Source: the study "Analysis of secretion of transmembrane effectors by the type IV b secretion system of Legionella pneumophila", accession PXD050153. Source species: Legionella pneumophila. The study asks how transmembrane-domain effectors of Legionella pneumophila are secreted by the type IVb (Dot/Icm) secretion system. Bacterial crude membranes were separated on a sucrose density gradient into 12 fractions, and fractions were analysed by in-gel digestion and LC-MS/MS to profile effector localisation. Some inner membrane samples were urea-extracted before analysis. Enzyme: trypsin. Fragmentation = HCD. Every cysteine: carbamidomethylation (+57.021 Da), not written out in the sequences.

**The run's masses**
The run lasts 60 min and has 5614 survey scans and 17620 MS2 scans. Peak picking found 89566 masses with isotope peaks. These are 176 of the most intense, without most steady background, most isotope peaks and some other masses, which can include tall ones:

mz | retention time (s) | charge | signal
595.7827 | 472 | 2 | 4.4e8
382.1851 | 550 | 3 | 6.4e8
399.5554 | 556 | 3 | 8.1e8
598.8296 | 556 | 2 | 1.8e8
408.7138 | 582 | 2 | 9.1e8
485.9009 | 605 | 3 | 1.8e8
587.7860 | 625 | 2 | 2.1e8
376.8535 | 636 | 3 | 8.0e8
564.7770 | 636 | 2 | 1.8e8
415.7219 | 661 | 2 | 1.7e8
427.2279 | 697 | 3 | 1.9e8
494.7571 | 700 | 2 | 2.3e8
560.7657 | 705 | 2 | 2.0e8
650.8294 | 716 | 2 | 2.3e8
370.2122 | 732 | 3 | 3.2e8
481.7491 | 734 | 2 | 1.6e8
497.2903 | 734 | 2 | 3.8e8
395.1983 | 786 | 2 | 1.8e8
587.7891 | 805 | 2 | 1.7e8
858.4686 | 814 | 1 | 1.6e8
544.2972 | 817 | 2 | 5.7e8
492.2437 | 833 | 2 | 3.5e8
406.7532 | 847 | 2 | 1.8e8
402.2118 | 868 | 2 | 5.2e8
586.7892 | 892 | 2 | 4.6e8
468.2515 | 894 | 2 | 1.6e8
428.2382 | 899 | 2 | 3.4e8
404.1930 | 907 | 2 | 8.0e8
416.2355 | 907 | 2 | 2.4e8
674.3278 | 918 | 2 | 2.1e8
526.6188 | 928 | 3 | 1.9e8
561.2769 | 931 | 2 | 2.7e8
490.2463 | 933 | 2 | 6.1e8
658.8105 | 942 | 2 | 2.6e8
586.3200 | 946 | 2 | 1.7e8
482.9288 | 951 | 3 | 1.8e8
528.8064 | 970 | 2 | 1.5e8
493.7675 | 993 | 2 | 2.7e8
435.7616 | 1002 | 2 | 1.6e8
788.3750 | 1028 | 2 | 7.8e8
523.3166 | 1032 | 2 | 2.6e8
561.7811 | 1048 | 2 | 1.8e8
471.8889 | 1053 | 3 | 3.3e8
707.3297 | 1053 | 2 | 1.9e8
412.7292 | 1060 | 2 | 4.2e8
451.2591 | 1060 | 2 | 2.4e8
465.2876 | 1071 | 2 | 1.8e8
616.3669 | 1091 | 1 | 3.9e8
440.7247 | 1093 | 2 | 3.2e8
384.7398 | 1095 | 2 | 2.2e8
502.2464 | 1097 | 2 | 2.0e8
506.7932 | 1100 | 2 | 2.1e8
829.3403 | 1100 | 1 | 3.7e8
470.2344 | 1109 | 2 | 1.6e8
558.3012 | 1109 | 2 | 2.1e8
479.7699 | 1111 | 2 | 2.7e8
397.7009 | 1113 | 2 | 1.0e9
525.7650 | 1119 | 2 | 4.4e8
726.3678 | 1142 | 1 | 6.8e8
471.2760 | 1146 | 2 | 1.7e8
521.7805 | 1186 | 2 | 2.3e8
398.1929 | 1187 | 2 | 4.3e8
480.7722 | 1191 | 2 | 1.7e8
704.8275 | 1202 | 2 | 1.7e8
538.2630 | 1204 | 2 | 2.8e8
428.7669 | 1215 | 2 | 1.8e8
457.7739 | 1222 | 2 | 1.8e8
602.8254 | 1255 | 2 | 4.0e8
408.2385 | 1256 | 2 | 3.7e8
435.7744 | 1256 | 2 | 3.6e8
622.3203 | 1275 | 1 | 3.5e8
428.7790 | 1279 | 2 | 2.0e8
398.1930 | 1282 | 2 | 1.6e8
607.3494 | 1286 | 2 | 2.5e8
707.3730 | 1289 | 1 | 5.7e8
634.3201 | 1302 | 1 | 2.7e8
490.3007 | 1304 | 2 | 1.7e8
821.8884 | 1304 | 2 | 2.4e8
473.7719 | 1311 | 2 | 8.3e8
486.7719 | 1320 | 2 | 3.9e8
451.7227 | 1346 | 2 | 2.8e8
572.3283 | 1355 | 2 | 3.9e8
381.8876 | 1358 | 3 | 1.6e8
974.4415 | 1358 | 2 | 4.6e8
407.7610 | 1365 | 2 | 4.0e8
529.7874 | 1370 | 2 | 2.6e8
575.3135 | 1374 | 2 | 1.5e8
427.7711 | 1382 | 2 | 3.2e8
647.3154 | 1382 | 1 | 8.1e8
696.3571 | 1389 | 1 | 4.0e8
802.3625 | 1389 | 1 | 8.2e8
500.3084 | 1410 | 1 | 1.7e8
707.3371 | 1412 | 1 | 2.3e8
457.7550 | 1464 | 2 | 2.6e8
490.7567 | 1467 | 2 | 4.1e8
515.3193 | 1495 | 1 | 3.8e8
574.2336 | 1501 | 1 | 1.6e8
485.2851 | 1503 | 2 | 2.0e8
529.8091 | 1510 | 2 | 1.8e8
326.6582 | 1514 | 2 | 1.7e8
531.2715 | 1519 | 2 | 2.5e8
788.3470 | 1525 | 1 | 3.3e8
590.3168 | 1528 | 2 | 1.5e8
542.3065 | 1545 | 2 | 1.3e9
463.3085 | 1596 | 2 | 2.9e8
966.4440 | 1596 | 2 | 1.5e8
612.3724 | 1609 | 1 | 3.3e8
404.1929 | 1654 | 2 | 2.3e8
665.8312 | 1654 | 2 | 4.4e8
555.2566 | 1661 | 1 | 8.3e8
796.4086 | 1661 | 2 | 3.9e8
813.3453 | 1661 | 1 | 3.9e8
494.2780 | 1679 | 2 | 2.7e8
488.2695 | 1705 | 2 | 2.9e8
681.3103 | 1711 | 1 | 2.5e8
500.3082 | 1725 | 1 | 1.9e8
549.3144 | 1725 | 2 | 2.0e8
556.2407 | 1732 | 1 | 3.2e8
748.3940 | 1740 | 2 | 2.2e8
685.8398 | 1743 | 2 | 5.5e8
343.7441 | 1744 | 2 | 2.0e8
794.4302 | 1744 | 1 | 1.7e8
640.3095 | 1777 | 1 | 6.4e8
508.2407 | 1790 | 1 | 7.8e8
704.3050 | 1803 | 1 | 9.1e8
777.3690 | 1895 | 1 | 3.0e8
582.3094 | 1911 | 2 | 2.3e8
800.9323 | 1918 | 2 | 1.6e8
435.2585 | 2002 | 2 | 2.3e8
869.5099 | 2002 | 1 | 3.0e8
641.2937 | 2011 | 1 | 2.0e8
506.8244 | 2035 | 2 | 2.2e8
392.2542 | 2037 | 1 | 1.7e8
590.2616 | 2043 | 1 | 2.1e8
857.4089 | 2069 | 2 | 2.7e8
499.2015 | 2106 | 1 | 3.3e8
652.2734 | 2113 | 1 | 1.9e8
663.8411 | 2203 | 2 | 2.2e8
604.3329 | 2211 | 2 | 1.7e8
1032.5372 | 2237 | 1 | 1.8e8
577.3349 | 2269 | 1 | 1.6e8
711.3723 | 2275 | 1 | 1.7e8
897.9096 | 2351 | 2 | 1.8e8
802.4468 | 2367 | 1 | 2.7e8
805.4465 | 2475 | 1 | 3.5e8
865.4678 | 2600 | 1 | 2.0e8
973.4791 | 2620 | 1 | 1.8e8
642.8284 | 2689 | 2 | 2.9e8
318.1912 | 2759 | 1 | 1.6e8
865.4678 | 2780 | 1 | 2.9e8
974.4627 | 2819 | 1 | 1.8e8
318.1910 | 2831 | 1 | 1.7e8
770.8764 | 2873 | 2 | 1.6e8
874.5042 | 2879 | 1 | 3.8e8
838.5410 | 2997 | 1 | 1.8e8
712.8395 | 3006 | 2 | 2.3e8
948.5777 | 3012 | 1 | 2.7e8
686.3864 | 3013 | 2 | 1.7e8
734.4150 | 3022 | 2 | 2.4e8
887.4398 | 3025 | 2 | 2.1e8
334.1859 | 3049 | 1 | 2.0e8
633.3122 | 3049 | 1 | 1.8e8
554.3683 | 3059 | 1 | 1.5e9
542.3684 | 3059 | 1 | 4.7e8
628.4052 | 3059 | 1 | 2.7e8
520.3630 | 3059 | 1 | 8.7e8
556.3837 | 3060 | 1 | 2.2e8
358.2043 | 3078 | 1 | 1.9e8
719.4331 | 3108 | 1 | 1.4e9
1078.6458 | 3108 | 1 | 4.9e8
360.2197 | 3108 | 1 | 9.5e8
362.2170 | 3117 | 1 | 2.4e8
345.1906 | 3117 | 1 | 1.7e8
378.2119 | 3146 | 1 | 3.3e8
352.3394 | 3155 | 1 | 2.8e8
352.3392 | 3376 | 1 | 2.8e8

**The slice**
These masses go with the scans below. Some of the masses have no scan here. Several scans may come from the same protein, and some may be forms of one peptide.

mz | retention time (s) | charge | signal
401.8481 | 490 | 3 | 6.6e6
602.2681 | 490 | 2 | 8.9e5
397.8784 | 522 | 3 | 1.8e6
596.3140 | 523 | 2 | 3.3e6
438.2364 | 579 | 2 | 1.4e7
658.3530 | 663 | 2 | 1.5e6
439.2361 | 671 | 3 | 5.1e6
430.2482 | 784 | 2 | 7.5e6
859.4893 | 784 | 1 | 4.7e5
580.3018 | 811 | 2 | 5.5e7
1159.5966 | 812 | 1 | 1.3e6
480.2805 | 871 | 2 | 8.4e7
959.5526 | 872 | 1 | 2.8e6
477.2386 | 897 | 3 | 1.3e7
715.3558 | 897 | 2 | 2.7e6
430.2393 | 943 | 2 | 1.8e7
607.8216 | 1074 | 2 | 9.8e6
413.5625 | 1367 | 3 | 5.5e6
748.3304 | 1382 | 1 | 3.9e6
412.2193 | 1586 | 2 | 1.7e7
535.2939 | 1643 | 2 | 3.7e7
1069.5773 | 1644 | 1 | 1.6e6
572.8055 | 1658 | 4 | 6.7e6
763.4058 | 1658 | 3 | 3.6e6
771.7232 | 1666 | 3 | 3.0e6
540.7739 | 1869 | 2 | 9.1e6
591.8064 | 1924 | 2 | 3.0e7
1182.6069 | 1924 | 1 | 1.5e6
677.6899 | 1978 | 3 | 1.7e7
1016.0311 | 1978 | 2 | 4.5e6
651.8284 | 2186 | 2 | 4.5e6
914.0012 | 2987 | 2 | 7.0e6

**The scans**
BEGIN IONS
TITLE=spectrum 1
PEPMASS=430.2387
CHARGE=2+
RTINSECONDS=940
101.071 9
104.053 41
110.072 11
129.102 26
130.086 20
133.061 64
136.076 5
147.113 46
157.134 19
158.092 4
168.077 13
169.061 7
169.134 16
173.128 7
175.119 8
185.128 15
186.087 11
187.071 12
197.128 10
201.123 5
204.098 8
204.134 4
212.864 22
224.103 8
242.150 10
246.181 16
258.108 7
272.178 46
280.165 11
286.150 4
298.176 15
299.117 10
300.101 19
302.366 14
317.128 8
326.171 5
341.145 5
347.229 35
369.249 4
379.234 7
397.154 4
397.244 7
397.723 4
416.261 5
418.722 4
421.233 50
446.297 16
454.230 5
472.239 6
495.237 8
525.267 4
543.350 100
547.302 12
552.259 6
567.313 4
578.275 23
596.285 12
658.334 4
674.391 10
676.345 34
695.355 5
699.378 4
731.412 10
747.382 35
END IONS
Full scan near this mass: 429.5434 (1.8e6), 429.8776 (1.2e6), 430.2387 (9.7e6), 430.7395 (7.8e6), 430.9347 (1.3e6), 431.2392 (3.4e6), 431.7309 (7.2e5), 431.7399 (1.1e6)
Identified fragments:
ion	m/z
y1 +K	147.113
y2 +V	246.181
y3 +T	347.229
y4 +V	446.297
y5 +P	543.350
y5²⁺	272.178
y6 +M	674.391
y7 +G	731.412
b2 +QG	186.087
b3 +M	317.128
y1-H2O	129.102
y1-NH3	130.086
b2-H2O	168.077
b2-NH3	169.061
b3-H2O	299.117
b3-NH3	300.101
b4-NH3	397.154
b5-H2O	495.237
b6-H2O	596.285
b7-H2O	695.355
a1	101.071
a2	158.092
precursor-H2O²⁺	421.233
int PV-CO	169.134
int VT-CO	173.128
int PV	197.128
int VT	201.123
int PVT-H2O	280.165
int PVT	298.176
int PVTV	397.244
M immonium	104.053
Candidates, best first:
#1 QGMPVTVK | very strong
From: HlyD family secretion protein (lpg0658, Q5ZXS3)

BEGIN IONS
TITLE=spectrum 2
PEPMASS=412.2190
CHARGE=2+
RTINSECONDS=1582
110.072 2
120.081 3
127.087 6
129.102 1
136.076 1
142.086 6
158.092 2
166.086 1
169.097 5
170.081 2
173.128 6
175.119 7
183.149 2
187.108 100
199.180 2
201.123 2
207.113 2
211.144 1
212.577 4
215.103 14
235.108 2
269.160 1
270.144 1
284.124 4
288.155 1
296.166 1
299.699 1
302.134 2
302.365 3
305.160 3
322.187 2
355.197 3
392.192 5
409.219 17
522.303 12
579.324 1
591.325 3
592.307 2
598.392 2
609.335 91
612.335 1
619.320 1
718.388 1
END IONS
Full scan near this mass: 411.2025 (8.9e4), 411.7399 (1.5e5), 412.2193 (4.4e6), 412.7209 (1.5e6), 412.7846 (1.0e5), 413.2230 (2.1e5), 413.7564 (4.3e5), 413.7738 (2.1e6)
Identified fragments:
ion	m/z
y1 +R	175.119
y2 +F	322.187
y3 +S	409.219
y4 +L	522.303
y5 +S	609.335
b2 +DV	215.103
b3 +S	302.134
y1-NH3	158.092
y2-NH3	305.160
y3-NH3	392.192
y5-H2O	591.325
y5-NH3	592.307
y5-H2O²⁺	296.166
b3-H2O	284.124
a2	187.108
int SL-CO	173.128
int SL	201.123
int SF-CO	207.113
int SF	235.108
int SLS-H2O	270.144
int SLS	288.155
F immonium	120.081
Candidates, best first:
#1 DVSLSFR | very strong
From: HlyD family secretion protein (lpg0658, Q5ZXS3)

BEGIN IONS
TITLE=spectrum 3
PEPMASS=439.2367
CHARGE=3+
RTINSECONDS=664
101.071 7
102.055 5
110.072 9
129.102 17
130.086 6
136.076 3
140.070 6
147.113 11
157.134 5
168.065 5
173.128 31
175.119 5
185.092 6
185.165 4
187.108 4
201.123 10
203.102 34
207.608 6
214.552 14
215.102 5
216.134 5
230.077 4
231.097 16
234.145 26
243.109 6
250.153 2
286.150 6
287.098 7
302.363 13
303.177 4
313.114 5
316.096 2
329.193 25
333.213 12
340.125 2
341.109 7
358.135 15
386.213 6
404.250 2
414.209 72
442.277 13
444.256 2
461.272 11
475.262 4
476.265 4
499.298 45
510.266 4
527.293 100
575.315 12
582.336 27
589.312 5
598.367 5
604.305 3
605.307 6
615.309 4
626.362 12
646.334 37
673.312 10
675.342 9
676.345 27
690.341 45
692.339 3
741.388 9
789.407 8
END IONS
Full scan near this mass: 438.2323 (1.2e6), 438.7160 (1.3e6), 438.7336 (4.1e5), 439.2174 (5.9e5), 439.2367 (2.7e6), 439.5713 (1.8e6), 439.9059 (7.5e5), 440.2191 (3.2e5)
Identified fragments:
ion	m/z
y1 +K	147.113
y2 +S	234.145
y3 +V	333.213
y4 +A	404.250
y5 +G	461.272
y6 +N	575.315
y7 +D	690.341
y8 +V	789.407
b2 +RE	286.150
b3 +Q	414.209
b3²⁺	207.608
b4 +L	527.293
b5 +V	626.362
b6 +D	741.388
y1-H2O	129.102
y1-NH3	130.086
y2-H2O	216.134
y7-NH3	673.312
b4-NH3	510.266
a3	386.213
a4	499.298
a5	598.367
int VS	187.108
int VD	215.102
int DN	230.077
int NGA	243.109
int DNG	287.098
int DNGA	358.135
Q immonium	101.071
E immonium	102.055
Candidates, best first:
#1 REQLVDNGAVSK | very strong
From: HlyD family secretion protein (lpg0658, Q5ZXS3)

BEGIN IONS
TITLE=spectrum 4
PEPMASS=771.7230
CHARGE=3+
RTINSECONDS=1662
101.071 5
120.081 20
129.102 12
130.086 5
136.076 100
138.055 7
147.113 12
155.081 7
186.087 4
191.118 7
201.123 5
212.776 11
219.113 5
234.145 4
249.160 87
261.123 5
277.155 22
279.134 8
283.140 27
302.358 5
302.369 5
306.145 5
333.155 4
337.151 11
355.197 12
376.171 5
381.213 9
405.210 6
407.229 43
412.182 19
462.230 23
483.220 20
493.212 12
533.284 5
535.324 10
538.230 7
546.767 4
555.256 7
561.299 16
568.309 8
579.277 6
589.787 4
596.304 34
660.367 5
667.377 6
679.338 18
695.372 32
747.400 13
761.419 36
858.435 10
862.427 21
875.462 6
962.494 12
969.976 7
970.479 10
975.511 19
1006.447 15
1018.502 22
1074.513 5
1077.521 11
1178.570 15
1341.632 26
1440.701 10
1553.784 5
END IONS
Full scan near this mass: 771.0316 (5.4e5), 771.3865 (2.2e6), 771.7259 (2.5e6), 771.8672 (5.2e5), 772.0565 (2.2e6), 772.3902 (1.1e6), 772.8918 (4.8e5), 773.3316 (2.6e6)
Identified fragments:
ion	m/z
y1 +K	147.113
y3 +PY	407.229
y4 +K	535.324
y6 +PE	761.419
y6²⁺	381.213
y7 +N	875.462
y8 +S	962.494
y9 +D	1077.521
y10 +T	1178.570
y10²⁺	589.787
y11 +Y	1341.632
y12 +V	1440.701
y13 +L	1553.784
y17²⁺	969.976
y18²⁺ +P	1018.502
y18³⁺	679.338
b2 +IY	277.155
y1-H2O	129.102
y1-NH3	130.086
y7-NH3	858.435
b19-H2O²⁺	1074.513
a2	249.160
int PG	155.081
int GQ	186.087
int YP	261.123
int PGQ	283.140
int PEK	355.197
int PGQE	412.182
int PGQEA	483.220
int PGQEAL	596.304
Q immonium	101.071
Y immonium	136.076
y17²⁺+i	970.479
Candidates, best first:
#1 IYPGQEALVYTDSNPEKPYK via the M+1 peak | very strong
From: HlyD family secretion protein (lpg0658, Q5ZXS3)

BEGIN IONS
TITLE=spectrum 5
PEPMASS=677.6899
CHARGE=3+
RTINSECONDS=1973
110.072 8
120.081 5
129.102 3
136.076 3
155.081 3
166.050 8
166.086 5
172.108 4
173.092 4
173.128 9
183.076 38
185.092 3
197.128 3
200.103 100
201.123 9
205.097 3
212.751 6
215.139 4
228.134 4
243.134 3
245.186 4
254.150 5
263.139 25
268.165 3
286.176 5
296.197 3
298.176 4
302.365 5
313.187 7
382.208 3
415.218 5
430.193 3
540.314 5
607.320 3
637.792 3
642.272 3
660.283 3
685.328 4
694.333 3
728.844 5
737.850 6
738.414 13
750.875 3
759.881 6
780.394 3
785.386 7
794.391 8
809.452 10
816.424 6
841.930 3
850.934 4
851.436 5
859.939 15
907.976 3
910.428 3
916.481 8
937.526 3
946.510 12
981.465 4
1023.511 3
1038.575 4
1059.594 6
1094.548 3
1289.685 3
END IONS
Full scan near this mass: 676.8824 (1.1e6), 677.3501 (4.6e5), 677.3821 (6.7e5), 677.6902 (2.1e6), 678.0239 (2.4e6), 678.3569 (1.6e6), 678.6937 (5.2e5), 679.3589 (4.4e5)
Identified fragments:
ion	m/z
y2 +IL	245.186
y5 +HGT	540.314
y7 +PT	738.414
y8 +A	809.452
y9 +H	946.510
y10 +I	1059.594
y12 +TE	1289.685
y14²⁺ +ND	759.881
y15²⁺ +L	816.424
y16²⁺ +S	859.939
y17²⁺ +I	916.481
b2 +AQ	200.103
b3 +I	313.187
y14-H2O²⁺	750.875
y16-H2O²⁺	850.934
y17-NH3²⁺	907.976
b2-NH3	183.076
b4-H2O	382.208
a2	172.108
int IS-CO	173.128
int TI-H2O	197.128
int IS	201.123
int TI	215.139
int LN	228.134
int EI	243.134
int SLND	430.193
int PTHGTI	607.320
H immonium	110.072
y16-H2O²⁺+i	851.436
Candidates, best first:
#1 AQISLNDTEIHAPTHGTIL | very strong
From: HlyD family secretion protein (lpg0658, Q5ZXS3)

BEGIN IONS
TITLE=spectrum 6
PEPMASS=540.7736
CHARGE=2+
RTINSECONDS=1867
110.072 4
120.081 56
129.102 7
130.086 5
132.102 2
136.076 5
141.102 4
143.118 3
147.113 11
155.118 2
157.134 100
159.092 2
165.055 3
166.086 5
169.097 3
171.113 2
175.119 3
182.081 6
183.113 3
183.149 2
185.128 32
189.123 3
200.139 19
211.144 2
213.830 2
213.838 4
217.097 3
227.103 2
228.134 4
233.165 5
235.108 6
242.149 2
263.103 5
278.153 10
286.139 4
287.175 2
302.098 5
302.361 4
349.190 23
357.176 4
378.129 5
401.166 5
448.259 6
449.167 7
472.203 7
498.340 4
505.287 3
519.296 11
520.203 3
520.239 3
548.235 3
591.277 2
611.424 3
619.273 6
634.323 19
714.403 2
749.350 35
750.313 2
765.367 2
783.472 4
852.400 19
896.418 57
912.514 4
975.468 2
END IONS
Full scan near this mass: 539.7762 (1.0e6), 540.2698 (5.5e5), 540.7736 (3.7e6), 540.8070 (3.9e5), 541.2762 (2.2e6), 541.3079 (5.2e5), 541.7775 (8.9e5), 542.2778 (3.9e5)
Identified fragments:
ion	m/z
y1 +K	147.113
y2 +M	278.153
y3 +A	349.190
y4 +V	448.259
y5 +A	519.296
y6 +D	634.323
y7 +D	749.350
y8 +F	896.418
b2 +AL	185.128
y1-H2O	129.102
y1-NH3	130.086
a2	157.134
int AV-CO	143.118
int AV	171.113
int FD-CO	235.108
int AVA	242.149
int FD	263.103
int DAV	286.139
int DDA	302.098
int DAVA	357.176
int FDD	378.129
int DDAV	401.166
int FDDA	449.167
F immonium	120.081
Candidates, best first:
#1 ALFDDAVAMK | very strong
From: HlyD family secretion protein (lpg0658, Q5ZXS3)

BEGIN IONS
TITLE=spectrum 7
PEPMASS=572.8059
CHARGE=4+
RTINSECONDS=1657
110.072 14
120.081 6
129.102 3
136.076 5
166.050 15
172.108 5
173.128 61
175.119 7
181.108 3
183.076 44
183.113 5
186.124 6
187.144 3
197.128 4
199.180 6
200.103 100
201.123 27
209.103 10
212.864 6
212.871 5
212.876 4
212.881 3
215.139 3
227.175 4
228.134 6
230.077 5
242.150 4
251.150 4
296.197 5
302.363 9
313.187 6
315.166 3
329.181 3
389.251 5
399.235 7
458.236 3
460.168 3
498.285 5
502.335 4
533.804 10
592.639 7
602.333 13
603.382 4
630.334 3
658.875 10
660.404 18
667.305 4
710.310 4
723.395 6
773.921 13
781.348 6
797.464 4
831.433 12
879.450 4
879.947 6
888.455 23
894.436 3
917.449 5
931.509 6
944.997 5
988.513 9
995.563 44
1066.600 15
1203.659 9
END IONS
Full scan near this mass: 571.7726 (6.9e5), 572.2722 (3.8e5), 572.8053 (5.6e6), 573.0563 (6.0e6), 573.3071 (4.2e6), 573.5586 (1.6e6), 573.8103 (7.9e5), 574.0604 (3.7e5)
Relative to scan 5, this peptide measures about 257.15 Da heavier. The peaks in common include that scan's b2 and b3. Shifted by that mass: that scan's y2 to 502.335 (y4 here), y5 to 797.464 (y7 here), y7 to 995.563 (y9 here), y8 to 1066.600 (y10 here), y9 to 1203.659 (y11 here).
Identified fragments:
ion	m/z
y1 +R	175.119
y3 +LT	389.251
y4 +I	502.335
y5 +T	603.382
y6 +G	660.404
y7 +H	797.464
y7²⁺	399.235
y9 +PT	995.563
y9²⁺	498.285
y10 +A	1066.600
y10²⁺	533.804
y11 +H	1203.659
y11²⁺	602.333
y12²⁺ +I	658.875
y13²⁺ +E	723.395
y14²⁺ +T	773.921
y15²⁺ +D	831.433
y16²⁺ +N	888.455
y16³⁺	592.639
y17²⁺ +L	944.997
y17³⁺	630.334
y18²⁺ +S	988.513
b2 +AQ	200.103
b3 +I	313.187
y3-H2O²⁺	186.124
y16-H2O²⁺	879.450
y16-NH3²⁺	879.947
b2-NH3	183.076
a2	172.108
int IS-CO	173.128
int HA-CO	181.108
int IS-H2O	183.113
int TI-CO	187.144
int TI-H2O	197.128
int IL-CO	199.180
int IS	201.123
int HA	209.103
int TI	215.139
int IL	227.175
int LN	228.134
int ND	230.077
int QI	242.150
int IH	251.150
int SLN	315.166
int QIS	329.181
int NDTE	460.168
H immonium	110.072
Candidates, best first:
#1 AQISLNDTEIHAPTHGTILTR | very strong
From: HlyD family secretion protein (lpg0658, Q5ZXS3)

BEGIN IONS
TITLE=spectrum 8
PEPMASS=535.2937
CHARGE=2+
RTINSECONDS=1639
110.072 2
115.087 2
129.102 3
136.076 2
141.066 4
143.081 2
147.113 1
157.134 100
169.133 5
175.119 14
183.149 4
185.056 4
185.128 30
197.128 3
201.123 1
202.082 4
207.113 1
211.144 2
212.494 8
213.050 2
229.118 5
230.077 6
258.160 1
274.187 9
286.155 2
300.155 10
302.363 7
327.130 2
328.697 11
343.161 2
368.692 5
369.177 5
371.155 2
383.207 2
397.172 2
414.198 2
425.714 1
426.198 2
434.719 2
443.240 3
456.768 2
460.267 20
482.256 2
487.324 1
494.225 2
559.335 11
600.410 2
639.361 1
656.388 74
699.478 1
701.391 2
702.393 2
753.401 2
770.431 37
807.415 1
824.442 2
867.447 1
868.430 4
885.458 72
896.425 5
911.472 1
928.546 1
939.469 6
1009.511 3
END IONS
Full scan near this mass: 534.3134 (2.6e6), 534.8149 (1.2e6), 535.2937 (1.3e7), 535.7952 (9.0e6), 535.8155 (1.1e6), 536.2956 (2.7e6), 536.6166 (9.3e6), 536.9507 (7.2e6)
Identified fragments:
ion	m/z
y1 +R	175.119
y2 +V	274.187
y3 +W	460.267
y4 +V	559.335
y5 +P	656.388
y5²⁺	328.697
y6 +N	770.431
y7 +D	885.458
b2 +AI	185.128
b3 +D	300.155
b4 +N	414.198
y5-NH3	639.361
y6-NH3	753.401
y7-H2O	867.447
y7-NH3	868.430
y7-NH3²⁺	434.719
b4-NH3	397.172
b5-NH3	494.225
a2	157.134
int PV-CO	169.133
int PV	197.128
int ID-CO	201.123
int DN-CO	202.082
int ID	229.118
int DN	230.077
int VW-CO	258.160
int VW	286.155
int DNP	327.130
int IDN	343.161
int PVW	383.207
int DNPV	426.198
Candidates, best first:
#1 AIDNPVWVR | very strong
From: HlyD family secretion protein (lpg0658, Q5ZXS3)

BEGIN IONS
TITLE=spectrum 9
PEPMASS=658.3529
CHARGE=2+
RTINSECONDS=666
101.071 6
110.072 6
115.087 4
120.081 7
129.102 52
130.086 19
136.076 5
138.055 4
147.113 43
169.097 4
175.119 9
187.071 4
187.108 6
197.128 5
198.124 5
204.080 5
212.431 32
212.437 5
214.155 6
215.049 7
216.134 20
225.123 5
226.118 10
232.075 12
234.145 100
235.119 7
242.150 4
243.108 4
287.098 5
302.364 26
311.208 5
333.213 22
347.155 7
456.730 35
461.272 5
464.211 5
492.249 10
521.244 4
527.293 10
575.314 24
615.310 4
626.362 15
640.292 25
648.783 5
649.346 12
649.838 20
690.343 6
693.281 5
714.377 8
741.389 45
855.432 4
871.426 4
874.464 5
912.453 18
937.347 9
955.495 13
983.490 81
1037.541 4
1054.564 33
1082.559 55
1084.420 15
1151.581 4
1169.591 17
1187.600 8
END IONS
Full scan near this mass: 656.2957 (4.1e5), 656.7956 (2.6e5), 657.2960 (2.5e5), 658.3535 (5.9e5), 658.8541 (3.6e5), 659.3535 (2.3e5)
The same neutral mass as scan 3, in a different charge state and at about the same time. The peaks in common include that scan's b5, b6, y1, y2, y3, y5, y6 and y7.
Identified fragments:
ion	m/z
y1 +K	147.113
y2 +S	234.145
y3 +V	333.213
y5 +GA	461.272
y6 +N	575.314
y7 +D	690.343
b4	527.293
b5 +V	626.362
b6 +D	741.389
b7 +N	855.432
b8 +G	912.453
b8²⁺	456.730
b9 +A	983.490
b9²⁺	492.249
b10 +V	1082.559
b11 +S	1169.591
y1-H2O	129.102
y1-NH3	130.086
y2-H2O	216.134
b11-H2O	1151.581
a9	955.495
a10	1054.564
precursor-H2O²⁺	649.346
precursor-NH3²⁺	649.838
int VS-H2O	169.097
int VS	187.108
int QL-CO	214.155
int QL	242.150
int NGA	243.108
int DNG	287.098
Q immonium	101.071
Candidates, best first:
#1 REQLVDNGAVSK | very strong
From: HlyD family secretion protein (lpg0658, Q5ZXS3)

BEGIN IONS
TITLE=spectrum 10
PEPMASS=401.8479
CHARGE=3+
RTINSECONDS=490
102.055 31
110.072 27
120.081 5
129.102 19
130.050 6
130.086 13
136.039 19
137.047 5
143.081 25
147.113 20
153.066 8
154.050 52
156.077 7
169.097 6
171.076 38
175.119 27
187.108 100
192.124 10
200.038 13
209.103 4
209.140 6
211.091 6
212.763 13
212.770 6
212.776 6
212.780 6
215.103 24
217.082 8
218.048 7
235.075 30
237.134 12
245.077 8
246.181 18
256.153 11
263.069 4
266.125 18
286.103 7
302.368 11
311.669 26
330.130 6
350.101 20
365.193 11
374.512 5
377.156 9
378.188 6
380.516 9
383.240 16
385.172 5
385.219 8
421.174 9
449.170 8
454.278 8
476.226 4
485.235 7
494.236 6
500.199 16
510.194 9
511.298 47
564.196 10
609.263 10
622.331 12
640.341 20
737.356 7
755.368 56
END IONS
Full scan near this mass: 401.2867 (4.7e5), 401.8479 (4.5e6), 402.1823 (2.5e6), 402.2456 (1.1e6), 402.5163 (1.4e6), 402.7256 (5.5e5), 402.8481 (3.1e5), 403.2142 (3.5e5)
Identified fragments:
ion	m/z
y1 +K	147.113
y2 +V	246.181
y3 +H	383.240
y3²⁺	192.124
y4 +A	454.278
y5 +G	511.298
y5²⁺	256.153
y6 +E	640.341
y7 +D	755.368
y7²⁺	378.188
y9²⁺ +DV	485.235
b2 +SM[Oxidation]	235.075
b3 +D	350.101
b4 +V	449.170
b5 +D	564.196
y1-H2O	129.102
y1-NH3	130.086
y6-H2O	622.331
y6-H2O²⁺	311.669
y7-H2O	737.356
y9-H2O²⁺	476.226
b2-CH4SO	171.076
b3-CH4SO	286.103
b4-CH4SO	385.172
b5-CH4SO	500.199
a4	421.174
precursor-CH4SO³⁺	380.516
int GAH	266.125
int DVD	330.130
int GAHV	365.193
E immonium	102.055
H immonium	110.072
Candidates, best first:
#1 SM[Oxidation]DVDEGAHVK | very strong
From: HlyD family secretion protein (lpg0658, Q5ZXS3)

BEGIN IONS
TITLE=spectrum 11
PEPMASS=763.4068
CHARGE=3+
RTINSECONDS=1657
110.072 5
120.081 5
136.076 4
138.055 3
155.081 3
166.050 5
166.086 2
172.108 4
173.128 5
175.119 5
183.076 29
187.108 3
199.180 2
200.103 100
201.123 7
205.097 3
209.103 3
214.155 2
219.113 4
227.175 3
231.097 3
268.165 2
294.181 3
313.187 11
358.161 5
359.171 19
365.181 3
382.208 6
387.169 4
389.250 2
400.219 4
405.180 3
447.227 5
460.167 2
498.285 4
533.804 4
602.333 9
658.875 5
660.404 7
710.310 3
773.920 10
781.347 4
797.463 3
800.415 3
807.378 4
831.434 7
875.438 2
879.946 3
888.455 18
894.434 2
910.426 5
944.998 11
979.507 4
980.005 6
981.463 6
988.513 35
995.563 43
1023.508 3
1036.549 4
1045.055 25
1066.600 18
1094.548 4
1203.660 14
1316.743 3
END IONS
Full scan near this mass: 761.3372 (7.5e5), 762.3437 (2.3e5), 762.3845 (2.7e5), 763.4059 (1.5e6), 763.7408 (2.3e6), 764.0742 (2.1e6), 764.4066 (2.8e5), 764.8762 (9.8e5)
The same neutral mass as scan 7, at another charge and at about the same time. The peaks in common include scan 7's y11, y11²⁺, y12²⁺, y14²⁺, y15²⁺, y16²⁺, y17²⁺ and y18²⁺.
Identified fragments:
ion	m/z
y1 +R	175.119
y3 +LT	389.250
y6 +GTI	660.404
y7 +H	797.463
y9 +PT	995.563
y9²⁺	498.285
y10 +A	1066.600
y10²⁺	533.804
y11 +H	1203.660
y11²⁺	602.333
y12 +I	1316.743
y12²⁺	658.875
y14²⁺ +TE	773.920
y15²⁺ +D	831.434
y16²⁺ +N	888.455
y17²⁺ +L	944.998
y18²⁺ +S	988.513
y19²⁺ +I	1045.055
b2 +AQ	200.103
b3 +I	313.187
b4 +S	400.219
y16-NH3²⁺	879.946
y18-H2O²⁺	979.507
y18-NH3²⁺	980.005
y19-NH3²⁺	1036.549
b2-NH3	183.076
b4-H2O	382.208
a2	172.108
int IS-CO	173.128
int IL-CO	199.180
int IS	201.123
int HA	209.103
int IL	227.175
int TE	231.097
int NDTE	460.167
H immonium	110.072
Candidates, best first:
#1 AQISLNDTEIHAPTHGTILTR | very strong
From: HlyD family secretion protein (lpg0658, Q5ZXS3)

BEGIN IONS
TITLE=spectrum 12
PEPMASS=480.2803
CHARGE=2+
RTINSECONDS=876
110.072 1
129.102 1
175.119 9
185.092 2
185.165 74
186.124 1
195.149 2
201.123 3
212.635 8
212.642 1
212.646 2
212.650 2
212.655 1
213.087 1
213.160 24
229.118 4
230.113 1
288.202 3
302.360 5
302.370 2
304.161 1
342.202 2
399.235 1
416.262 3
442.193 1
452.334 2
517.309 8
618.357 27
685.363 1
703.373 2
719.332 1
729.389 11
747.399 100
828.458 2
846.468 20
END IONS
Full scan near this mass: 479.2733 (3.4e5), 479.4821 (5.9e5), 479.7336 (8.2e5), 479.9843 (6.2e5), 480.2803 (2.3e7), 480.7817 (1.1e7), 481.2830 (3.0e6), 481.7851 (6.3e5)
Identified fragments:
ion	m/z
y1 +R	175.119
y2 +L	288.202
y3 +Q	416.262
y4 +T	517.309
y5 +T	618.357
y6 +E	747.399
y7 +V	846.468
b2 +IV	213.160
b3 +E	342.202
y3-NH3	399.235
y6-H2O	729.389
y7-H2O	828.458
b2-H2O	195.149
a2	185.165
int VE-CO	201.123
int VE	229.118
int TQ	230.113
Candidates, best first:
#1 IVETTQLR | very strong
From: HlyD family secretion protein (lpg0658, Q5ZXS3)

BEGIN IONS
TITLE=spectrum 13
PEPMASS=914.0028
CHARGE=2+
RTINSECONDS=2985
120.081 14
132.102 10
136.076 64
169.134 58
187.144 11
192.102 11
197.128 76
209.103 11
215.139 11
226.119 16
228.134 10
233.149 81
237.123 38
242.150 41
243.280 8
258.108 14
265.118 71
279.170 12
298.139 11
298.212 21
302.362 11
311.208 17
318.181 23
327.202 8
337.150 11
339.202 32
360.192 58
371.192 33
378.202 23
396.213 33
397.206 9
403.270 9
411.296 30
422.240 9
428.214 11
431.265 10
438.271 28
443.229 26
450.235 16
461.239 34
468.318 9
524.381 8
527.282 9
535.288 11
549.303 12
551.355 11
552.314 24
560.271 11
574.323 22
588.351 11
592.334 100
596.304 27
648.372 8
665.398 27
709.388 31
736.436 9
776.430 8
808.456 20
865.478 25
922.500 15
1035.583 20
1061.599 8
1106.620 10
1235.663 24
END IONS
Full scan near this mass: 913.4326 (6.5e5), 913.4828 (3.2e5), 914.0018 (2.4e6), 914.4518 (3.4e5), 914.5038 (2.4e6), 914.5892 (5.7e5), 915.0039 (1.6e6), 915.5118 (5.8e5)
Identified fragments:
ion	m/z
y1 +L	132.102
y2 +T	233.149
y3 +Y	396.213
y5 +PV	592.334
b2 +IQ	242.150
b3 +E	371.192
b6 +PGA	596.304
b7 +I	709.388
b8 +V	808.456
b9 +N	922.500
b10 +I	1035.583
b11 +A	1106.620
b12 +E	1235.663
y2-H2O	215.139
y3-H2O	378.202
y5-H2O	574.323
b4-H2O	450.235
int PGA	226.119
int AEP	298.139
int IVN	327.202
int PGAI	339.202
int PVY	360.192
int AEPV	397.206
int NIAE	428.214
int PGAIV	438.271
int PVYT	461.239
int PGAIVN	552.314
Y immonium	136.076
Candidates, best first:
#1 IQEPGAIVNIAEPVYTL | very strong
From: HlyD family secretion protein (lpg0658, Q5ZXS3)

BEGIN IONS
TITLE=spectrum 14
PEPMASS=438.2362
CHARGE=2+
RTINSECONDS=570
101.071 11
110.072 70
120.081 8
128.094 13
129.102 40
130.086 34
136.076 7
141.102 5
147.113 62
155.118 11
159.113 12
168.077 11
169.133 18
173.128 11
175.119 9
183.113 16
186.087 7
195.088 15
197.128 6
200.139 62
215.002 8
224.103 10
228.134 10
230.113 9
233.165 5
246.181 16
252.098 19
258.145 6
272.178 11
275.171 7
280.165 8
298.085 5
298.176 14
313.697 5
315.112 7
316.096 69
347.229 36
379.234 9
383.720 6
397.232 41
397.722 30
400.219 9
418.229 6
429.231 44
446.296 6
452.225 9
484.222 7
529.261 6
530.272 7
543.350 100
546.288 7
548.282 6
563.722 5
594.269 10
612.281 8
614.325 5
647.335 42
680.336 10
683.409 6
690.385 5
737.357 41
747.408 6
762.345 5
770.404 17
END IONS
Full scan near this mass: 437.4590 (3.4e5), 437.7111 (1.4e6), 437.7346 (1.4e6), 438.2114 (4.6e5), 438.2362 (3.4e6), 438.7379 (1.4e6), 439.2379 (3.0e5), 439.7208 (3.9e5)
Relative to scan 1, the neutral mass is about 16.00 Da heavier. The peaks in common include scan 1's b2, y1, y2, y3, y4, y5 and y5²⁺. Moved by the same mass: scan 1's y6 to 690.385, y7 to 747.408.
Identified fragments:
ion	m/z
y1 +K	147.113
y2 +V	246.181
y3 +T	347.229
y4 +V	446.296
y5 +P	543.350
y5²⁺	272.178
y6 +M[Oxidation]	690.385
y7 +G	747.408
b2 +QG	186.087
y1-H2O	129.102
y1-NH3	130.086
y7-CH4SO	683.409
b2-H2O	168.077
b3-H2O	315.112
b3-NH3	316.096
b6-H2O	612.281
a1	101.071
precursor-H2O²⁺	429.231
int PVT-H2O	280.165
int PVT	298.176
Candidates, best first:
#1 QGM[Oxidation]PVTVK | very strong
From: HlyD family secretion protein (lpg0658, Q5ZXS3)

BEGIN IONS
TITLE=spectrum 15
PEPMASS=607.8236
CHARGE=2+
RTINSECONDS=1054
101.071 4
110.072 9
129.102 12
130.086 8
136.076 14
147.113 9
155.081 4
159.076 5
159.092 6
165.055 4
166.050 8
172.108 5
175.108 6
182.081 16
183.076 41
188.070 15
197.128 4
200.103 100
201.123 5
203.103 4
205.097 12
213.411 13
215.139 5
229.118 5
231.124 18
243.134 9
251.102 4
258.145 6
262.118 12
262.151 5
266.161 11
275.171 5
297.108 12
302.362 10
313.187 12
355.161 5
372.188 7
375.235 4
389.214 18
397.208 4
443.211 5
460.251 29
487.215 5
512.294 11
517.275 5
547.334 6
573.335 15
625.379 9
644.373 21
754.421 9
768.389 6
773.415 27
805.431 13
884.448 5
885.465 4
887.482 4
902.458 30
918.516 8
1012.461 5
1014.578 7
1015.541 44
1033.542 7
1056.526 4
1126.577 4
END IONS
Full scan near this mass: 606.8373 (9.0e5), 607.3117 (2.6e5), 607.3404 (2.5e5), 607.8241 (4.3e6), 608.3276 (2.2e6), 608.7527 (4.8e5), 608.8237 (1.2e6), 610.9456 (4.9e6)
Identified fragments:
ion	m/z
y1 +K	147.113
y2 +Q	275.171
y3 +N	389.214
y4 +A	460.251
y5 +I	573.335
y6 +A	644.373
y7 +Q[Deamidated]	773.415
y8 +E	902.458
y9 +L	1015.541
b2 +AQ	200.103
b3 +L	313.187
y1-H2O	129.102
y1-NH3	130.086
y2-NH3	258.145
y3-NH3	372.188
y8-H2O	884.448
y10-NH3	1126.577
b2-NH3	183.076
a2	172.108
int LE-CO	215.139
int LE	243.134
int LEQ[Deamidated]A	443.211
Q immonium	101.071
Candidates, best first:
#1 AQLEQ[Deamidated]AIANQK | very strong
From: HlyD family secretion protein (lpg0658, Q5ZXS3)

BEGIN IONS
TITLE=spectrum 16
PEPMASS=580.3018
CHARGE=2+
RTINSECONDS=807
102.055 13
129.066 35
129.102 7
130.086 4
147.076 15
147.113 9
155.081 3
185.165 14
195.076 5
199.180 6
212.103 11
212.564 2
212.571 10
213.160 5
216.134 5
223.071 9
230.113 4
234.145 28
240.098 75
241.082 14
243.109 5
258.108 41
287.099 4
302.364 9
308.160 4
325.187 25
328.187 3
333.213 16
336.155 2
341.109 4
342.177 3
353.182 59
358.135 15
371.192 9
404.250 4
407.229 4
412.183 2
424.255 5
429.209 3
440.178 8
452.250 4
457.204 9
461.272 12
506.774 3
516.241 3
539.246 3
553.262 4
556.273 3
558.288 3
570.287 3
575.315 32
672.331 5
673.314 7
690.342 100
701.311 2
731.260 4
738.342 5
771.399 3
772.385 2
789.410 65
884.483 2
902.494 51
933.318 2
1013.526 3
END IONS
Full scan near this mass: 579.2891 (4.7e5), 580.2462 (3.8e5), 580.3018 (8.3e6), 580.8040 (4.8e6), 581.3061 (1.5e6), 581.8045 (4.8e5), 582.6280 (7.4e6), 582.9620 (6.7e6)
Compared with scan 3, this peptide measures about 156.10 Da lighter. Shared peaks include that scan's y1, y2, y3, y4, y5, y6, y7 and y8. Moved by the same mass: scan 3's b3 to 258.108 (b2 here), b4 to 371.192 (b3 here).
Identified fragments:
ion	m/z
y1 +K	147.113
y2 +S	234.145
y3 +V	333.213
y4 +A	404.250
y5 +G	461.272
y6 +N	575.315
y7 +D	690.342
y8 +V	789.410
y9 +L	902.494
b2 +EQ	258.108
b3 +L	371.192
y1-H2O	129.102
y1-NH3	130.086
y2-H2O	216.134
y6-NH3	558.288
y7-H2O	672.331
y7-NH3	673.314
y8-H2O	771.399
y8-NH3	772.385
y9-H2O	884.483
y10-NH3	1013.526
y10-H2O²⁺	506.774
b2-H2O	240.098
b2-NH3	241.082
b3-H2O	353.182
b4-H2O	452.250
b7-H2O	738.342
a1	102.055
a2	230.113
int GA	129.066
int LV-CO	185.165
int LV	213.160
int NGA	243.109
int DNG	287.099
int LVD	328.187
int NGAV	342.177
int DNGA	358.135
Candidates, best first:
#1 EQLVDNGAVSK | very strong
From: HlyD family secretion protein (lpg0658, Q5ZXS3)

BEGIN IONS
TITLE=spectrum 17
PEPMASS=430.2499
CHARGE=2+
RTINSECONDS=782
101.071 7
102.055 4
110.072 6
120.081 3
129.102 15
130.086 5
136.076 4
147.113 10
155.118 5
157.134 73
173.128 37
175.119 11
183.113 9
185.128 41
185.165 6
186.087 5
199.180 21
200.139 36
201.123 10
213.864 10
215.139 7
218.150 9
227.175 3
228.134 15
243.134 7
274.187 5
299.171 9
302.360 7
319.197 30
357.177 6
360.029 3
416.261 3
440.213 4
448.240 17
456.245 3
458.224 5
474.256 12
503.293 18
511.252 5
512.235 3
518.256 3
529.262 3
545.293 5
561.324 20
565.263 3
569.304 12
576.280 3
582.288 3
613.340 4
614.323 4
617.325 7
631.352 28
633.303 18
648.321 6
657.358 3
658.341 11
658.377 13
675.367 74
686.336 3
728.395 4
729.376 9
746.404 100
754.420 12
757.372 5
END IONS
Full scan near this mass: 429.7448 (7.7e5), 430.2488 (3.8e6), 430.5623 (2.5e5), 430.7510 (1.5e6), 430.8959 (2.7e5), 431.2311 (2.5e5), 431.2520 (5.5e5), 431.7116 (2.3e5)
Identified fragments:
ion	m/z
y1 +K	147.113
y2 +A	218.150
y3 +T	319.197
y4 +E	448.240
y5 +L	561.324
y6 +N	675.367
y7 +A	746.404
b2 +IA	185.128
b3 +N	299.171
y1-H2O	129.102
y1-NH3	130.086
y2-H2O	200.139
y2-NH3	201.123
y6-H2O	657.358
y6-NH3	658.341
y7-H2O	728.395
y7-NH3	729.376
a2	157.134
int AN	186.087
int LE-CO	215.139
int NL	228.134
int LE	243.134
int NLE	357.177
int NLET	458.224
E immonium	102.055
Candidates, best first:
#1 IANLETAK | very strong
From: HlyD family secretion protein (lpg0658, Q5ZXS3)

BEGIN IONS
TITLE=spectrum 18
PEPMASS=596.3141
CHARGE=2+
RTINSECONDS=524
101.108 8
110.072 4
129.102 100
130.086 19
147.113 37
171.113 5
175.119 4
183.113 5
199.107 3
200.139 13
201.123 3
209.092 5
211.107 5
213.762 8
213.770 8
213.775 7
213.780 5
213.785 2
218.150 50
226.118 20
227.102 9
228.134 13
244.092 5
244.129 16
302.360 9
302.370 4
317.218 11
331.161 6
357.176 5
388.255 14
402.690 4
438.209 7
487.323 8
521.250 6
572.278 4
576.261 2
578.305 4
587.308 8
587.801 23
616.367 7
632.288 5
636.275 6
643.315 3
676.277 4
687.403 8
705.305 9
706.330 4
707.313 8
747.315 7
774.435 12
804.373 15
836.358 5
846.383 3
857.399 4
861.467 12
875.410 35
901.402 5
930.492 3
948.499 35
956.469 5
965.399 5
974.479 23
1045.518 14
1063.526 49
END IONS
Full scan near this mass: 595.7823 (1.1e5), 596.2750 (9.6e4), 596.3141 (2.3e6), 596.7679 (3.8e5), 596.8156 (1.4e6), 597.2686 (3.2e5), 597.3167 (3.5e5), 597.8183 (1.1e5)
Identified fragments:
ion	m/z
y1 +K	147.113
y2 +A	218.150
y3 +V	317.218
y4 +A	388.255
y5 +V	487.323
y6 +E	616.367
y7 +A	687.403
y8 +S	774.435
y9 +S	861.467
y10 +S	948.499
y11 +D	1063.526
b2 +KD	244.129
b3 +S	331.161
b6 +SSA	576.261
b7 +E	705.305
b8 +V	804.373
b8²⁺	402.690
b9 +A	875.410
b9²⁺	438.209
b10 +V	974.479
b11 +A	1045.518
y1-H2O	129.102
y1-NH3	130.086
y2-H2O	200.139
y2-NH3	201.123
y10-H2O	930.492
b2-H2O	226.118
b2-NH3	227.102
b9-H2O	857.399
b10-H2O	956.469
a1	101.108
precursor-H2O²⁺	587.308
precursor-NH3²⁺	587.801
int VA	171.113
Candidates, best first:
#1 KDSSSAEVAVAK | very strong
From: HlyD family secretion protein (lpg0658, Q5ZXS3)

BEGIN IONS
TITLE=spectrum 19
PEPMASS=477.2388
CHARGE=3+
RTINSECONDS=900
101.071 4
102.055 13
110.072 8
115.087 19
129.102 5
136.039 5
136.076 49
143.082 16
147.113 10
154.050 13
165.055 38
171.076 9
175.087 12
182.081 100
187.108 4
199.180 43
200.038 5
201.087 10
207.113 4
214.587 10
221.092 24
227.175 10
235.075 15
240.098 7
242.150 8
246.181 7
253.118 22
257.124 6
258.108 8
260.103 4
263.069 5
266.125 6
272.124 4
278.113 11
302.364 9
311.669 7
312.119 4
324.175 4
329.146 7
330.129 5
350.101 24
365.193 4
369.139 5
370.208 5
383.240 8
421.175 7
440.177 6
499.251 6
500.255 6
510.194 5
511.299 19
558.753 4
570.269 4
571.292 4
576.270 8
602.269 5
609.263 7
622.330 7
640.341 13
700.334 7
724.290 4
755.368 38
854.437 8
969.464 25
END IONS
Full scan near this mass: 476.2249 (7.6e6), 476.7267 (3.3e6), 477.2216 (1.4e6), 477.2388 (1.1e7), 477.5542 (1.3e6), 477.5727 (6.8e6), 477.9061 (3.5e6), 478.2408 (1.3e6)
Against scan 10, this peptide measures about 226.17 Da heavier. Shared peaks include that scan's y1, y2, y3, y5, y6 and y7. Moved by the same mass: scan 10's b3 to 576.270 (b5 here).
Identified fragments:
ion	m/z
y1 +K	147.113
y2 +V	246.181
y3 +H	383.240
y5 +GA	511.299
y6 +E	640.341
y7 +D	755.368
y8 +V	854.437
y9 +D	969.464
y10²⁺ +M[Oxidation]	558.753
y11²⁺ +S	602.269
b2 +IL	227.175
b5 +SM[Oxidation]D	576.270
y1-H2O	129.102
y6-H2O	622.330
y6-H2O²⁺	311.669
y11-CH4SO²⁺	570.269
a2	199.180
int EGA-H2O	240.098
int EGA	258.108
int GAH	266.125
int DVD	330.129
int SM[Oxidation]D	350.101
int GAHV	365.193
E immonium	102.055
H immonium	110.072
Candidates, best first:
#1 ILSM[Oxidation]DVDEGAHVK | very strong
From: HlyD family secretion protein (lpg0658, Q5ZXS3)

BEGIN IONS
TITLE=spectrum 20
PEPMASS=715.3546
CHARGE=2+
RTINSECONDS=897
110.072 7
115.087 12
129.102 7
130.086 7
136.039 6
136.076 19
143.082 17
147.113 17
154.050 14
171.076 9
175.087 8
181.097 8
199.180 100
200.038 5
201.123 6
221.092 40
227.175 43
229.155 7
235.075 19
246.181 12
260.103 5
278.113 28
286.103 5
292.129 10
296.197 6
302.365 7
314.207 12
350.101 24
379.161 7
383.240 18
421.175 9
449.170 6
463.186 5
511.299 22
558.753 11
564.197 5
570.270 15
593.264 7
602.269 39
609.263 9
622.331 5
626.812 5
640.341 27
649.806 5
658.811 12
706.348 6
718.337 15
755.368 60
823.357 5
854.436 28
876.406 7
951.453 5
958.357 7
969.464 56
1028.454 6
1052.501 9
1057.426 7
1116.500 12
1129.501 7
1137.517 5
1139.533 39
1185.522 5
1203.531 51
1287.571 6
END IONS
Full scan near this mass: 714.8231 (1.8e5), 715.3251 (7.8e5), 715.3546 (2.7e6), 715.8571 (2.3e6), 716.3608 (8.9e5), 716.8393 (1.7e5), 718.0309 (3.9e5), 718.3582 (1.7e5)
Same neutral mass as scan 19, at another charge and at about the same time. Shared peaks include scan 19's y3, y5, y6, y7, y8, y9, y10²⁺ and y11²⁺.
Identified fragments:
ion	m/z
y1 +K	147.113
y2 +V	246.181
y3 +H	383.240
y5 +GA	511.299
y6 +E	640.341
y7 +D	755.368
y8 +V	854.436
y9 +D	969.464
y10 +M[Oxidation]	1116.500
y10²⁺	558.753
y11 +S	1203.531
y11²⁺	602.269
y12²⁺ +L	658.811
b2 +IL	227.175
b3 +S	314.207
y1-H2O	129.102
y1-NH3	130.086
y2-NH3	229.155
y6-H2O	622.331
y9-H2O	951.453
y10-CH4SO	1052.501
y11-CH4SO	1139.533
y11-H2O	1185.522
y11-CH4SO²⁺	570.270
y11-H2O²⁺	593.264
y12-CH4SO²⁺	626.812
y12-H2O²⁺	649.806
b3-H2O	296.197
a2	199.180
precursor-H2O²⁺	706.348
int LS	201.123
int SM[Oxidation]	235.075
int SM[Oxidation]D	350.101
int SM[Oxidation]DV	449.170
int LSM[Oxidation]D	463.186
H immonium	110.072
Candidates, best first:
#1 ILSM[Oxidation]DVDEGAHVK | very strong
From: HlyD family secretion protein (lpg0658, Q5ZXS3)

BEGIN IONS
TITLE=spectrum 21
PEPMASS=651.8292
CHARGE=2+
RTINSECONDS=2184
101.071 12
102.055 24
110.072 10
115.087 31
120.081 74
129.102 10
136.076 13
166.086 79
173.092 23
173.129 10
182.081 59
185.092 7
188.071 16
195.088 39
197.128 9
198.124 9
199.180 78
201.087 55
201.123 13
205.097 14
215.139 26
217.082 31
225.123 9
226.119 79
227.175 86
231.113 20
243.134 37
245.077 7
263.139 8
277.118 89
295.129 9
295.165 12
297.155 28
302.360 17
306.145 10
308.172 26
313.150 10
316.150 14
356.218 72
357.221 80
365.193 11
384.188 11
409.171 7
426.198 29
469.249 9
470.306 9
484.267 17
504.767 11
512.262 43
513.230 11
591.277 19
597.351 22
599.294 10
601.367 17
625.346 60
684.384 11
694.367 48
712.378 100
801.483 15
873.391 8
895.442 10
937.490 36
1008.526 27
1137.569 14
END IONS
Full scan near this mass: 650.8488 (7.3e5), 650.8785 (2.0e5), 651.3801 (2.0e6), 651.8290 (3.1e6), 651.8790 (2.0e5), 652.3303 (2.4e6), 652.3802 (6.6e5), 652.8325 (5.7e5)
Identified fragments:
ion	m/z
y1 +F	166.086
y2 +E	295.129
y5 +PQA	591.277
b2 +GH	195.088
b3 +I	308.172
b4 +G	365.193
b5 +F	512.262
b6 +I	625.346
b7 +S	712.378
b9 +PQ	937.490
b9²⁺	469.249
b10 +A	1008.526
b10²⁺	504.767
b11 +E	1137.569
y2-H2O	277.118
b7-H2O	694.367
a5	484.267
a6	597.351
a7	684.384
int PQA	297.155
int SPQ	313.150
int SPQA	384.188
int PQAE	426.198
Q immonium	101.071
E immonium	102.055
H immonium	110.072
F immonium	120.081
Candidates, best first:
#1 GHIGFISPQAEF | very strong
From: HlyD family secretion protein (lpg0658, Q5ZXS3)

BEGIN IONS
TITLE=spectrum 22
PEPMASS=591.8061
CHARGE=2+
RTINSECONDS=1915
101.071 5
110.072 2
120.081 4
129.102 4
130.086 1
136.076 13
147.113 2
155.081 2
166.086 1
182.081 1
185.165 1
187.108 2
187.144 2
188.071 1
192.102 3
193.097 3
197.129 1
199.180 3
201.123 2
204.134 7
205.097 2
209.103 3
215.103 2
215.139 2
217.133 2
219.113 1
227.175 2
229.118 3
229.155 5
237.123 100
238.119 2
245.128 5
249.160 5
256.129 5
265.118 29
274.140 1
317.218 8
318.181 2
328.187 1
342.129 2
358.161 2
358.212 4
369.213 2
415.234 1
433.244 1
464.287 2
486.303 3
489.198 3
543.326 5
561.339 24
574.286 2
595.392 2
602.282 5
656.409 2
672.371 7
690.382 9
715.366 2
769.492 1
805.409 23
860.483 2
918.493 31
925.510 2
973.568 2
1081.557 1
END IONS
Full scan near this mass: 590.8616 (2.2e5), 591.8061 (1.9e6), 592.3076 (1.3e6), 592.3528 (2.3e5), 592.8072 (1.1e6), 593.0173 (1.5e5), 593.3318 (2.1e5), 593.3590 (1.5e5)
Identified fragments:
ion	m/z
y1 +K	147.113
y2 +G	204.134
y3 +L	317.218
y4 +F	464.287
y5 +P	561.339
y6 +E	690.382
y7 +D	805.409
y8 +I	918.493
y9 +Y	1081.557
b2 +TY	265.118
y1-H2O	129.102
y1-NH3	130.086
y2-NH3	187.108
y6-H2O	672.371
a2	237.123
int ID-CO	201.123
int PF-CO	217.133
int ID	229.118
int PF	245.128
int FLG	318.181
int DEP	342.129
int IDE	358.161
int PFL	358.212
int PFLG	415.234
int DEPF	489.198
F immonium	120.081
Y immonium	136.076
Candidates, best first:
#1 TYIDEPFLGK | very strong
From: HlyD family secretion protein (lpg0658, Q5ZXS3)

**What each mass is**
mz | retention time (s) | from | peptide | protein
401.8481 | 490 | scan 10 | SM[Oxidation]DVDEGAHVK | HlyD family secretion protein (Q5ZXS3)
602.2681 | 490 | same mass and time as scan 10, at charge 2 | SM[Oxidation]DVDEGAHVK | HlyD family secretion protein (Q5ZXS3)
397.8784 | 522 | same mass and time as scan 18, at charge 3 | KDSSSAEVAVAK | HlyD family secretion protein (Q5ZXS3)
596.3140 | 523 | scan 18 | KDSSSAEVAVAK | HlyD family secretion protein (Q5ZXS3)
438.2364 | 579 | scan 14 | QGM[Oxidation]PVTVK | HlyD family secretion protein (Q5ZXS3)
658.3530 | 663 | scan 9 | REQLVDNGAVSK | HlyD family secretion protein (Q5ZXS3)
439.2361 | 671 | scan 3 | REQLVDNGAVSK | HlyD family secretion protein (Q5ZXS3)
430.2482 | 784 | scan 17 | IANLETAK | HlyD family secretion protein (Q5ZXS3)
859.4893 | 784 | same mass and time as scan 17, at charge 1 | IANLETAK | HlyD family secretion protein (Q5ZXS3)
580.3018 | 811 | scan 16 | EQLVDNGAVSK | HlyD family secretion protein (Q5ZXS3)
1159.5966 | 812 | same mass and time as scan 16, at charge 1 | EQLVDNGAVSK | HlyD family secretion protein (Q5ZXS3)
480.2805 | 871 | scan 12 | IVETTQLR | HlyD family secretion protein (Q5ZXS3)
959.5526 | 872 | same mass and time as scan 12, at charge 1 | IVETTQLR | HlyD family secretion protein (Q5ZXS3)
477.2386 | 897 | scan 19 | ILSM[Oxidation]DVDEGAHVK | HlyD family secretion protein (Q5ZXS3)
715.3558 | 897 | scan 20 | ILSM[Oxidation]DVDEGAHVK | HlyD family secretion protein (Q5ZXS3)
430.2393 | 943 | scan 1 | QGMPVTVK | HlyD family secretion protein (Q5ZXS3)
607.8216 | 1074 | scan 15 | AQLEQ[Deamidated]AIANQK | HlyD family secretion protein (Q5ZXS3)
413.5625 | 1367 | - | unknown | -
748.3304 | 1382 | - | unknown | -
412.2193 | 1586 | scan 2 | DVSLSFR | HlyD family secretion protein (Q5ZXS3)
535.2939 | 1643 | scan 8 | AIDNPVWVR | HlyD family secretion protein (Q5ZXS3)
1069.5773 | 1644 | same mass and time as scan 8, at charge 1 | AIDNPVWVR | HlyD family secretion protein (Q5ZXS3)
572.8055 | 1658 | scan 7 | AQISLNDTEIHAPTHGTILTR | HlyD family secretion protein (Q5ZXS3)
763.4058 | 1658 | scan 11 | AQISLNDTEIHAPTHGTILTR | HlyD family secretion protein (Q5ZXS3)
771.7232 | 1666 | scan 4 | IYPGQEALVYTDSNPEKPYK via the M+1 peak | HlyD family secretion protein (Q5ZXS3)
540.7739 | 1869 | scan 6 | ALFDDAVAMK | HlyD family secretion protein (Q5ZXS3)
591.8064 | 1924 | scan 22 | TYIDEPFLGK | HlyD family secretion protein (Q5ZXS3)
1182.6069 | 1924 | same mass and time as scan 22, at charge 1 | TYIDEPFLGK | HlyD family secretion protein (Q5ZXS3)
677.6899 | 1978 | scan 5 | AQISLNDTEIHAPTHGTIL | HlyD family secretion protein (Q5ZXS3)
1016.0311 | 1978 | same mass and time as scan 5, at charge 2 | AQISLNDTEIHAPTHGTIL | HlyD family secretion protein (Q5ZXS3)
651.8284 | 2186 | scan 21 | GHIGFISPQAEF | HlyD family secretion protein (Q5ZXS3)
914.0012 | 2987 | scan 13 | IQEPGAIVNIAEPVYTL | HlyD family secretion protein (Q5ZXS3)

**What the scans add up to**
- Scans 1, 2, 3, 4, 5, 6, 7, 8, 9, 10, 11, 12, 13, 14, 15, 16, 17, 18, 19, 20, 21 and 22: 18 peptides of HlyD family secretion protein (lpg0658, Q5ZXS3). These scans cover residues 50-56, 61-73, 87-105, 114-146, 152-240, 244-251 and 271-278 of its 285 residues.